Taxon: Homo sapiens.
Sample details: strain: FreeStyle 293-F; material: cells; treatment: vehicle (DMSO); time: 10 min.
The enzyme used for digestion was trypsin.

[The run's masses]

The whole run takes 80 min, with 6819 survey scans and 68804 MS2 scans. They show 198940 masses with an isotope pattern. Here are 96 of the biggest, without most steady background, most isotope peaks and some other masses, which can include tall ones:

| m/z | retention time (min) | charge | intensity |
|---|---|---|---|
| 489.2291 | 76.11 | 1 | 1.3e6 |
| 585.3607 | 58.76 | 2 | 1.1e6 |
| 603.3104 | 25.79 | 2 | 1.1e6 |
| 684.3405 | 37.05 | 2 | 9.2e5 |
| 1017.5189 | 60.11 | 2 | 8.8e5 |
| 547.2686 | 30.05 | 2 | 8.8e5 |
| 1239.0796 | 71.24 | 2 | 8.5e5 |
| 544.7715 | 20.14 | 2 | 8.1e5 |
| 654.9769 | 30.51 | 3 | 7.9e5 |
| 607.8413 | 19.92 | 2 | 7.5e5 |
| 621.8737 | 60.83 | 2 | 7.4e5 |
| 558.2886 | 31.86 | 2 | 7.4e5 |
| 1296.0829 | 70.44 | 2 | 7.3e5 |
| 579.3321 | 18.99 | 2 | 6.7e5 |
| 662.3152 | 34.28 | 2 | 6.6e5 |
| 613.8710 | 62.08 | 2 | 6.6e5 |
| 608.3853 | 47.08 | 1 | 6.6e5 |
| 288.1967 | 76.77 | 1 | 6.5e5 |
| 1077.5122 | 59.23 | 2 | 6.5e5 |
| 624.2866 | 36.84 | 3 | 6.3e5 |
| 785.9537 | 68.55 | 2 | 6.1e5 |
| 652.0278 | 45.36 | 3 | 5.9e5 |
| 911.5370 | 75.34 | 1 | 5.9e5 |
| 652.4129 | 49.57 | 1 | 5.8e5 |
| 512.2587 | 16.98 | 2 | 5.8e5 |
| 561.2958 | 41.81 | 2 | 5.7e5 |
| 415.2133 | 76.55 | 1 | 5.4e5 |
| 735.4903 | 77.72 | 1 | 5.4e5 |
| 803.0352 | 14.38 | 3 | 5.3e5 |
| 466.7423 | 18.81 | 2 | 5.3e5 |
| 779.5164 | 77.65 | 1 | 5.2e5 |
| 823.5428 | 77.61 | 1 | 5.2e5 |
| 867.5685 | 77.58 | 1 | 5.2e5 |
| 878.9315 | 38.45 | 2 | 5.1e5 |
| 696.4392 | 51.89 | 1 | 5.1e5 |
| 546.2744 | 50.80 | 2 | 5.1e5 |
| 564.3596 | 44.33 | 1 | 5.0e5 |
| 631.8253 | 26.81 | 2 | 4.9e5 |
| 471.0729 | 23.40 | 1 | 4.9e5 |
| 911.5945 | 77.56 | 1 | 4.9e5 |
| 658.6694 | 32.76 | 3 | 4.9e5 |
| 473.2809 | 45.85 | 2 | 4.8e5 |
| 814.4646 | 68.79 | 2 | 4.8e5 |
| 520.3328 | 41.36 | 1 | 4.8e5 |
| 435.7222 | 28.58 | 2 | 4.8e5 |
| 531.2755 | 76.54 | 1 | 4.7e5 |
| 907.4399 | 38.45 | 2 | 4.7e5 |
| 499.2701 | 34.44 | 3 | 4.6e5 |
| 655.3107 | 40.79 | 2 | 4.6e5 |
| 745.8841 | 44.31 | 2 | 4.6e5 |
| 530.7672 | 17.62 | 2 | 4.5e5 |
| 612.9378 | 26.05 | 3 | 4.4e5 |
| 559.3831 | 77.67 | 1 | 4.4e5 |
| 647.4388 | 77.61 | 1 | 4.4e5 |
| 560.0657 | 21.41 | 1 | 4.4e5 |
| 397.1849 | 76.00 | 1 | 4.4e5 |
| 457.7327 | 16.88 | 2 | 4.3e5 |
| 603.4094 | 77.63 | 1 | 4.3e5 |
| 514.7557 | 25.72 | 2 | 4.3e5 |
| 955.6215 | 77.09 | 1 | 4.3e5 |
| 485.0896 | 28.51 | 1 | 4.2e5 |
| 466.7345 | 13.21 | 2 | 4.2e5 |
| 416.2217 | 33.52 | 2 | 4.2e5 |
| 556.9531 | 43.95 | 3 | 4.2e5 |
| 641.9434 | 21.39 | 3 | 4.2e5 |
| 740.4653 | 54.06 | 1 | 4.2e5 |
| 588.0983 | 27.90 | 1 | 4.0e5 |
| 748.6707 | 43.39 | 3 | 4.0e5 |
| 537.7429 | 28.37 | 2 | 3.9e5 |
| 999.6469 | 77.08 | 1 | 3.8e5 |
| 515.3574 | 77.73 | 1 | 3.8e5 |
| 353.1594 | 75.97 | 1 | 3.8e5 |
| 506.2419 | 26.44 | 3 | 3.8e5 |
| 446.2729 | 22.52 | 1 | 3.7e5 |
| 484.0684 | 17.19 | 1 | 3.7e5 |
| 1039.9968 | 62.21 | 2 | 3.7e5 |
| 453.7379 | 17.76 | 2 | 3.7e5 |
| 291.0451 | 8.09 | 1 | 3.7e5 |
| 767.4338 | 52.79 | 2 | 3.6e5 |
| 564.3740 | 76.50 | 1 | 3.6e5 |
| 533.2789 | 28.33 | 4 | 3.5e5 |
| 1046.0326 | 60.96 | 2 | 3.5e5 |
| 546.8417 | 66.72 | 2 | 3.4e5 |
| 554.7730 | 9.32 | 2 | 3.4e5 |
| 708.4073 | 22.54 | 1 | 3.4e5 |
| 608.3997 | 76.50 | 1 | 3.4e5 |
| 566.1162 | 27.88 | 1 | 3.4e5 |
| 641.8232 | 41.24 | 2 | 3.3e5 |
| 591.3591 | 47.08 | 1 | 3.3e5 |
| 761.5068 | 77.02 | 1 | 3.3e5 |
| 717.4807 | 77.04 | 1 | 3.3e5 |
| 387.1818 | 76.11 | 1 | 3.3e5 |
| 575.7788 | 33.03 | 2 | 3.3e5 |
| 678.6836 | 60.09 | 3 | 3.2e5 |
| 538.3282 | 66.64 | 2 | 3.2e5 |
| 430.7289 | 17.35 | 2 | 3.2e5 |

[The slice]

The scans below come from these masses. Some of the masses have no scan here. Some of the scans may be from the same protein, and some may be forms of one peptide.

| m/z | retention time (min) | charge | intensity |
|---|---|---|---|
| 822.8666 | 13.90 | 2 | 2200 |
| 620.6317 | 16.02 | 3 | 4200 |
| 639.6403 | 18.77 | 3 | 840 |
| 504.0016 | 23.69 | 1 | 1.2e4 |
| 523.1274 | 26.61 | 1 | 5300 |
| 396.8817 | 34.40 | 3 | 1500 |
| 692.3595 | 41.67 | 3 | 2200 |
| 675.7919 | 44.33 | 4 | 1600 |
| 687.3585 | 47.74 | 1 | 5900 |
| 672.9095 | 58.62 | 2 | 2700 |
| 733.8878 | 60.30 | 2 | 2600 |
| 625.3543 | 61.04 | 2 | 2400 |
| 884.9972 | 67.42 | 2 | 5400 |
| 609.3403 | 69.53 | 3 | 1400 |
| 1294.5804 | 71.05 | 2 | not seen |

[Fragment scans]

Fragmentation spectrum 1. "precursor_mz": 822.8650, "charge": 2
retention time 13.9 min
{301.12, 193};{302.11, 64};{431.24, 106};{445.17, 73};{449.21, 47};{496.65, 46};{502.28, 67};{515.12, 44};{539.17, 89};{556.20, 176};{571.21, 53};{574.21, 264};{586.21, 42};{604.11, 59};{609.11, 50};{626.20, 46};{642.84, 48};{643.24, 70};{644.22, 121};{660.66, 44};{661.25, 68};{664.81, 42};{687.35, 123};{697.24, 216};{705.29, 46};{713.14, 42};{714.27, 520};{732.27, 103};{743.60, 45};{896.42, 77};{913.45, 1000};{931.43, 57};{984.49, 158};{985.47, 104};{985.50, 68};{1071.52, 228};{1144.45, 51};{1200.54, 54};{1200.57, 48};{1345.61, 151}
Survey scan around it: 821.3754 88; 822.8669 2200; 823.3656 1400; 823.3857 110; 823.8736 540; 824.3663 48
Peptide call: [Carbamidomethyl]-NEGSESAPEGQAQQR
Est. probability: 0.70
Source protein: Y-box-binding protein 1 (YBX1, P67809), if the peptide is right
What each peak is:
301.12 b2
431.24 y3
445.17 b4
502.28 y4
556.20 b5-H2O
574.21 b5
643.24 b6-H2O
644.22 b6-NH3
661.25 b6
687.35 y6
714.27 b7-H2O
732.27 b7
896.42 y8-NH3
913.45 y8
984.49 y9
1071.52 y10
1200.57 y11

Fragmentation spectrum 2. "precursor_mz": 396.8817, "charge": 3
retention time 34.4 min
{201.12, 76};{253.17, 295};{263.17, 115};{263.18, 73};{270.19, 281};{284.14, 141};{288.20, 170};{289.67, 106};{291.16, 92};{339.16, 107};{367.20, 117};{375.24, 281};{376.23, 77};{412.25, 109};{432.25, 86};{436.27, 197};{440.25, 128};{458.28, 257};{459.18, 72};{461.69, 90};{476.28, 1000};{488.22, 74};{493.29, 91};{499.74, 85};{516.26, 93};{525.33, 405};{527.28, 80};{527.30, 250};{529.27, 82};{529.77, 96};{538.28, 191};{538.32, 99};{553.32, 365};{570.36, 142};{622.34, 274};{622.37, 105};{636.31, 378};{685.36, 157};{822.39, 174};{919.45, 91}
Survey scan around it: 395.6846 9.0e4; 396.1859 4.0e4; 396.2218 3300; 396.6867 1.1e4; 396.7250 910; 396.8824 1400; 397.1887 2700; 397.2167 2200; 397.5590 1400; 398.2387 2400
Peptide call: IRPWC[Carbamidomethyl]TSLR
Est. probability: 0.99
Source protein: Transportin-1 (TNPO1, Q92973) (or a close relative)
What each peak is:
253.17 b2-NH3
270.19 b2
284.14 int. PW
288.20 y2
375.24 y3
458.28 y4-H2O
476.28 y4
525.33 a4
529.27 y8-H2O 2+
529.77 y8-NH3 2+
538.28 y8 2+
553.32 b4
636.31 y5
822.39 y6
919.45 y7

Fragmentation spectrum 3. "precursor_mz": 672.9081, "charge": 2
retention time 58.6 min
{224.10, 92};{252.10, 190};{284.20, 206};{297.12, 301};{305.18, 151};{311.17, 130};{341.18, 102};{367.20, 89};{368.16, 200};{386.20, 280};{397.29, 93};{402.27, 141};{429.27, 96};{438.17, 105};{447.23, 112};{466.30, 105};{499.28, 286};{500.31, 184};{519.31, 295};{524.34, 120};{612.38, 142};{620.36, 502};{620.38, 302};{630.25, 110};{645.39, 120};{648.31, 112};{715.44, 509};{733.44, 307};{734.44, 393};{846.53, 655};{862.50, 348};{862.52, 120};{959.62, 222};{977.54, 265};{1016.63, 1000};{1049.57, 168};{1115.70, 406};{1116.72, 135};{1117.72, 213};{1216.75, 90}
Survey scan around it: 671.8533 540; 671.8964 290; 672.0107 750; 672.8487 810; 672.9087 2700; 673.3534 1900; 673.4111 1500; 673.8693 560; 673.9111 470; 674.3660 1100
Peptide call: [Carbamidomethyl]-ATVGILITTIASK
Est. probability: 0.85
Source protein: Transportin-1 (TNPO1, Q92973)
What each peak is:
284.20 int. GIL
305.18 y3
311.17 b3-H2O
386.20 b4
429.27 int. LITT
499.28 b5
500.31 y10-NH3 2+
519.31 y5
612.38 b6
620.36 y6
715.44 y7-H2O
733.44 y7
846.53 y8
959.62 y9
1016.63 y10
1115.70 y11
1216.75 y12

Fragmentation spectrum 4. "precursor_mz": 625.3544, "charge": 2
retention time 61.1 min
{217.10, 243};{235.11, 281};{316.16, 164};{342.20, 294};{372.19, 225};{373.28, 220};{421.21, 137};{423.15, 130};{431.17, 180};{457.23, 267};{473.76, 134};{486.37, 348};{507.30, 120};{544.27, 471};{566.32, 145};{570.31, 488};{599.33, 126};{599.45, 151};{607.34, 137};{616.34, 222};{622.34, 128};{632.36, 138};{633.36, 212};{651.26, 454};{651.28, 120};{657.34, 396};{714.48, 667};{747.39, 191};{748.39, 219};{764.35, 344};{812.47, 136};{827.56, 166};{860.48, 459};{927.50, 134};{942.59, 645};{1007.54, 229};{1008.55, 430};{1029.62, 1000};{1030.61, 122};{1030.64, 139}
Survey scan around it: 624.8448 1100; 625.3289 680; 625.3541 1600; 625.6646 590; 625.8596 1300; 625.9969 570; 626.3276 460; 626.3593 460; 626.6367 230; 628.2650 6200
Peptide call: [Carbamidomethyl]-YSDIDIILLK
Est. probability: 0.85
Source protein: Transportin-1 (TNPO1, Q92973)
What each peak is:
342.20 int. IDI
373.28 y3
423.15 b3
457.23 int. DIDI
486.37 y4
599.45 y5
651.26 b5
714.48 y6
764.35 b6
827.56 y7
942.59 y8
1029.62 y9

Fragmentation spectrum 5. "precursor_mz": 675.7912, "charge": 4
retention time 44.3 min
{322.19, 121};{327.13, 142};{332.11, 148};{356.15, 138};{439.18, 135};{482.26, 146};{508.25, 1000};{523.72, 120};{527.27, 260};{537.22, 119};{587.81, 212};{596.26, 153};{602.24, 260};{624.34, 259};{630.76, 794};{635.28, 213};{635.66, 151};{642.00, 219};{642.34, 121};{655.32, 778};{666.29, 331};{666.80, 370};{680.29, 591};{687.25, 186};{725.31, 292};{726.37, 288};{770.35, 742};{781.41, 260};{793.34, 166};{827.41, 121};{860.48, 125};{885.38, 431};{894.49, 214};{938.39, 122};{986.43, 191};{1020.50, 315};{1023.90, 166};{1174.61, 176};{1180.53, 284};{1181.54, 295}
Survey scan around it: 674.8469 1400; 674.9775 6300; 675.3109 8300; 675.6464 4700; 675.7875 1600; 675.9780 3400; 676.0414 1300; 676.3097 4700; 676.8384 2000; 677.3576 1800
Peptide call: H[Carbamidomethyl]C[Carbamidomethyl]QLEPDHEGVPEETDDFGEFR
Est. probability: 0.35
Other possibilities: [Carbamidomethyl]-HC[Carbamidomethyl]QLEPDHEGVPEETDDFGEFR, 0.30
Source protein: Transportin-3 (TNPO3, Q9Y5L0), if the peptide is right
What each peak is for the first candidate:
322.19 y2
327.13 a2
332.11 int. TDD
356.15 int. PEE
508.25 y4
596.26 b4
602.24 b9 2+
630.76 b10 2+
635.28 int. PDHEGV
655.32 y5
680.29 b11 2+
687.25 int. PEETDD
725.31 b5
770.35 y6
793.34 b13 2+
885.38 y7
986.43 y8

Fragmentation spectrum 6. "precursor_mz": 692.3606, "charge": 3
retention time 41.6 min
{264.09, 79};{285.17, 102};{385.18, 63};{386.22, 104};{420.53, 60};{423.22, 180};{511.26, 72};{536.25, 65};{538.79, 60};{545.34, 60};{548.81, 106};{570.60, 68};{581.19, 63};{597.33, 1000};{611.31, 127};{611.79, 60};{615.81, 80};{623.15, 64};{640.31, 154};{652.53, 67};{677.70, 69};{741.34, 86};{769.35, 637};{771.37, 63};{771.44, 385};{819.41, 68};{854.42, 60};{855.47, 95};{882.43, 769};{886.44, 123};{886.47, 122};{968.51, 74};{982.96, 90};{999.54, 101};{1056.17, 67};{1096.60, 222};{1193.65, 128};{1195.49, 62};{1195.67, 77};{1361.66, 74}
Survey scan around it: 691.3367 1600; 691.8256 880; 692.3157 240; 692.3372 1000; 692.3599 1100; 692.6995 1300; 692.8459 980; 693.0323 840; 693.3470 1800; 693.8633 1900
Peptide call: [Carbamidomethyl]-RAPEEELPPLDPEEIRK
Est. probability: 0.75
Source protein: Isoform 2 of Ribonucleoprotein PTB-binding 1 (RAVER1, Q8IY67-2) (or a close relative), if the peptide is right
What each peak is:
285.17 b2
385.18 b6 2+
386.22 y6 2+
423.22 int. PPLD
511.26 b4
545.34 y4
548.81 y9 2+
597.33 y10 2+
640.31 b5
769.35 b6
771.44 y6
882.43 b7
886.47 y7
999.54 y8
1096.60 y9
1193.65 y10

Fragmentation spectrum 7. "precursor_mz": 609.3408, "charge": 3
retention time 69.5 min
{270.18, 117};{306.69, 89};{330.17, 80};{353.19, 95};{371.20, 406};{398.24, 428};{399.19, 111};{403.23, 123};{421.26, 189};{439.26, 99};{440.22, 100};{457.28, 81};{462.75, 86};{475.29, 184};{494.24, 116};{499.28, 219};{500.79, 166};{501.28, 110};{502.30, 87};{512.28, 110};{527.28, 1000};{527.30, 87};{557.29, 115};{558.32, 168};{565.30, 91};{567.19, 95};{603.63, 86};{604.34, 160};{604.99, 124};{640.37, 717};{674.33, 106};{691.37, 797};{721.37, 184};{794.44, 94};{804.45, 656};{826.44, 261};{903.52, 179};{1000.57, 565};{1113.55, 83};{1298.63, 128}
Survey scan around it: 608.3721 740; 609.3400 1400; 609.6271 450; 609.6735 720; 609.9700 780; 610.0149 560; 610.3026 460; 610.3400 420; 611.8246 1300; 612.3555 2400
Peptide call: [Carbamidomethyl]-VIQEIWPVLSETLNK
Est. probability: 0.75
Source protein: Transportin-3 (TNPO3, Q9Y5L0), if the peptide is right
What each peak is:
270.18 b2
330.17 int. LSE
371.20 int. IQE
398.24 b3
457.28 y4-H2O
475.29 y4
500.79 y9 2+
527.28 b4
604.34 y5
640.37 b5
674.33 y6-NH3
691.37 y6
804.45 y7
826.44 b6
903.52 y8
1000.57 y9

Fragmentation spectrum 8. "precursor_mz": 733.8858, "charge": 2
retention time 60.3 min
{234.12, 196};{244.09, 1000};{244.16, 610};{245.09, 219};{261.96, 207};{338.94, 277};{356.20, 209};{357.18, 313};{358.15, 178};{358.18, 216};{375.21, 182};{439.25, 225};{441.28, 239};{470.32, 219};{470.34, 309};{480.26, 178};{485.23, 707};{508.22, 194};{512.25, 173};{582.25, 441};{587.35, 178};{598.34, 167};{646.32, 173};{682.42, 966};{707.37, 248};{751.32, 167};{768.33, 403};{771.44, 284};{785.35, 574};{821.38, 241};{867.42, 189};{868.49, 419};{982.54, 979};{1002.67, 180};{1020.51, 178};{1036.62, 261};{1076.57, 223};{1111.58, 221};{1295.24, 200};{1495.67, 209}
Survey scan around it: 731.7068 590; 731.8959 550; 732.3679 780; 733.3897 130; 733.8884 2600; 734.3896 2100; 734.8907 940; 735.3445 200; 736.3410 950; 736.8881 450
Peptide call: [Carbamidomethyl]-GELQNWPDLLPK
Est. probability: 0.60
Other possibilities: GE[Carbamidomethyl]LQNWPDLLPK, 0.10
Source protein: Transportin-1 (TNPO1, Q92973), if the peptide is right
What each peak is for the first candidate:
244.09 b2
244.16 y2
357.18 b3
470.34 y4
485.23 b4
582.25 b5-NH3
682.42 y6
768.33 b6-NH3
785.35 b6
868.49 y7
982.54 y8

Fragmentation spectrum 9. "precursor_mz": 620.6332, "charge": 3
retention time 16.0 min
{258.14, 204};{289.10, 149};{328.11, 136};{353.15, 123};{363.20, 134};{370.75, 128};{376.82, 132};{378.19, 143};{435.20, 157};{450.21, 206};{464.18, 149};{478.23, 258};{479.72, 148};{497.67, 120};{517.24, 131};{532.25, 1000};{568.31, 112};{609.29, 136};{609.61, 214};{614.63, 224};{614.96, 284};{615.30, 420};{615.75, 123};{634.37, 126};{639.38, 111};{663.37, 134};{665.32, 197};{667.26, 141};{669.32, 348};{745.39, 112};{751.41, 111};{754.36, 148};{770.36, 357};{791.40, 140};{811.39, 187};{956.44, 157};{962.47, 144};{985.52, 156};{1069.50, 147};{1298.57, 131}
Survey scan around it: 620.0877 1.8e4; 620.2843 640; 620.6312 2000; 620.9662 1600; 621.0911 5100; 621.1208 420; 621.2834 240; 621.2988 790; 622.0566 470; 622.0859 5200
Peptide call: HTNPIVENGQTHPC[Carbamidomethyl]QK
Est. probability: 0.99
Source protein: Transportin-3 (TNPO3, Q9Y5L0)
What each peak is:
258.14 y2-NH3
289.10 int. C[Carbamidomethyl]Q
353.15 b3
435.20 y3
450.21 b4
478.23 y8 2+
532.25 y4
614.63 precursor-H2O 3+
614.96 precursor-NH3 3+
615.30 precursor-NH3 3+ isotope
669.32 y5
754.36 y13 2+
770.36 y6
791.40 b7
811.39 y14 2+
962.47 b9
1069.50 y9

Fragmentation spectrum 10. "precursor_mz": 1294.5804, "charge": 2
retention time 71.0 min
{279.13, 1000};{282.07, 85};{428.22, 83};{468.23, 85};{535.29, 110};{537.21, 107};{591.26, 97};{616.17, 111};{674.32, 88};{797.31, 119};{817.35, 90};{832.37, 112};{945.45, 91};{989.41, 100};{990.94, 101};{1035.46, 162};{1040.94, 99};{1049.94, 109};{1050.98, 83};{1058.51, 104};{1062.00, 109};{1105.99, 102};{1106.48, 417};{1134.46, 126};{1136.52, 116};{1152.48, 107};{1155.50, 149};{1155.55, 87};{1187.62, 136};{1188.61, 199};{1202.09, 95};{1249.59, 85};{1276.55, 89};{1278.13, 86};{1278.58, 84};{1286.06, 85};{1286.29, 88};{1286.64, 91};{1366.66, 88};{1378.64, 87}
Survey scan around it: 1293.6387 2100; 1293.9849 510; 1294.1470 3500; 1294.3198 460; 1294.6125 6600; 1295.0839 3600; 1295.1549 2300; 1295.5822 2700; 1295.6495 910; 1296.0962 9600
Peptide call: VQEAAC[Carbamidomethyl]SAFATLEEEAC[Carbamidomethyl]TELVPY
Est. probability: 0.90
Source protein: Transportin-1 (TNPO1, Q92973) (or a close relative)
What each peak is:
279.13 y2
428.22 b4
817.35 b8
1035.46 b10
1136.52 b11
1249.59 b12
1286.06 precursor-NH3 2+
1378.64 b13

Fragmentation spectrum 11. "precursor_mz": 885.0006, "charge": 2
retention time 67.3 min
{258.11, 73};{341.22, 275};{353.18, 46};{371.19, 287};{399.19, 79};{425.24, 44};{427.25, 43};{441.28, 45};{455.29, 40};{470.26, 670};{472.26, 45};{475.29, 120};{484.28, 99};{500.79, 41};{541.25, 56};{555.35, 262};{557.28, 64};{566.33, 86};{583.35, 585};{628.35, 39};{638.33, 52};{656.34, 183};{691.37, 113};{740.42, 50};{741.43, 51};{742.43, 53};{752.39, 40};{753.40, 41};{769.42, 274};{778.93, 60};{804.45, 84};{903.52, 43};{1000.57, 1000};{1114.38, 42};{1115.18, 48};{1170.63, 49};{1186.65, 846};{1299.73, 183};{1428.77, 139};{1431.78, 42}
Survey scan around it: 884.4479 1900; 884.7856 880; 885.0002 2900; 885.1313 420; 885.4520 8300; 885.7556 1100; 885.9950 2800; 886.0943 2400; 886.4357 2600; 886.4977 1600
Peptide call: VIQEIWPVLSETLNK
Est. probability: 0.99
Source protein: Transportin-3 (TNPO3, Q9Y5L0)
What each peak is:
258.11 int. QE
341.22 b3
353.18 int. IQE-H2O
371.19 int. IQE
470.26 b4
475.29 y4
500.79 y9 2+
555.35 a5
583.35 b5
691.37 y6
741.43 a6
752.39 b6-NH3
769.42 b6
778.93 y13 2+
804.45 y7
903.52 y8
1000.57 y9
1186.65 y10
1299.73 y11
1428.77 y12

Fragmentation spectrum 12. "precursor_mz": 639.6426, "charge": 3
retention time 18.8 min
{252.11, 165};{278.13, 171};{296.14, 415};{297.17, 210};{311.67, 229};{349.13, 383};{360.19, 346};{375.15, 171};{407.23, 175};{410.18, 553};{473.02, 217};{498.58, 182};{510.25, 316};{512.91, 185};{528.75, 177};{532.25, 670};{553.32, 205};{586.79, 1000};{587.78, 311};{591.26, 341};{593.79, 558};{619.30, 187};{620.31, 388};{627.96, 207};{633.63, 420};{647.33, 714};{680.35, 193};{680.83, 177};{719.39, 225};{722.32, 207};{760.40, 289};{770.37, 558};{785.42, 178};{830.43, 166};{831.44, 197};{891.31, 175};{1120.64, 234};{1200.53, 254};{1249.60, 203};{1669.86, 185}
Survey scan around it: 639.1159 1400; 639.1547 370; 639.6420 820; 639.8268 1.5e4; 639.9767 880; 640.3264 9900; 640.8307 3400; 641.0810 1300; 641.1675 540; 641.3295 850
Peptide call: [Carbamidomethyl]-HTNPIVENGQTHPC[Carbamidomethyl]QK
Est. probability: 0.25
Other possibilities: H[Carbamidomethyl]TNPIVENGQTHPC[Carbamidomethyl]QK, 0.10
Source protein: Transportin-3 (TNPO3, Q9Y5L0), if the peptide is right
What each peak is for the first candidate:
278.13 b2-H2O
296.14 b2
360.19 b6 2+
410.18 b3
510.25 b9 2+
532.25 y4
591.26 y10-NH3 2+
620.31 b5
633.63 precursor-H2O 3+
719.39 b6
770.37 y6

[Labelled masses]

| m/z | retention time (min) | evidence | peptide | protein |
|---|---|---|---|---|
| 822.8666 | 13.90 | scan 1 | [Carbamidomethyl]-NEGSESAPEGQAQQR (uncertain) | YBX1, if the peptide is right |
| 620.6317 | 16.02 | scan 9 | HTNPIVENGQTHPC[Carbamidomethyl]QK | TNPO3 |
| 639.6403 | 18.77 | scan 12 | [Carbamidomethyl]-HTNPIVENGQTHPC[Carbamidomethyl]QK (only a guess) | TNPO3, if the peptide is right |
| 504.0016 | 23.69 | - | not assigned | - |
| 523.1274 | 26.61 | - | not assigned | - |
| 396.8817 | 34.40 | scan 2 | IRPWC[Carbamidomethyl]TSLR | TNPO1 (or a close relative) |
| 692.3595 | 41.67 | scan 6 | [Carbamidomethyl]-RAPEEELPPLDPEEIRK (uncertain) | RAVER1 (or a close relative), if the peptide is right |
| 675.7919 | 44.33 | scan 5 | H[Carbamidomethyl]C[Carbamidomethyl]QLEPDHEGVPEETDDFGEFR (only a guess) | TNPO3, if the peptide is right |
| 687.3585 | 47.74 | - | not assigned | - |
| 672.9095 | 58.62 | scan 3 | [Carbamidomethyl]-ATVGILITTIASK | TNPO1 |
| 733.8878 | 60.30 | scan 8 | [Carbamidomethyl]-GELQNWPDLLPK (uncertain) | TNPO1, if the peptide is right |
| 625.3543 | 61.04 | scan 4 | [Carbamidomethyl]-YSDIDIILLK | TNPO1 |
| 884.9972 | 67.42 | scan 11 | VIQEIWPVLSETLNK | TNPO3 |
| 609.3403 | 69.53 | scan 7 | [Carbamidomethyl]-VIQEIWPVLSETLNK (uncertain) | TNPO3, if the peptide is right |
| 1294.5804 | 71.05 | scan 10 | VQEAAC[Carbamidomethyl]SAFATLEEEAC[Carbamidomethyl]TELVPY | TNPO1 (or a close relative) |

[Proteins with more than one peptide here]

- Scans 2, 3, 4 and 10: 4 peptides of Transportin-1 (TNPO1, Q92973). These scans cover residues 116-128, 318-327, 504-526 and 802-810 of its 898 residues. 2 of the peptides could also come from a close relative. Scan 8 may belong here too.
- Scans 9 and 11: 2 peptides of Transportin-3 (TNPO3, Q9Y5L0). These scans cover residues 621-651 of its 923 residues. Scans 5, 7 and 12 may belong here too.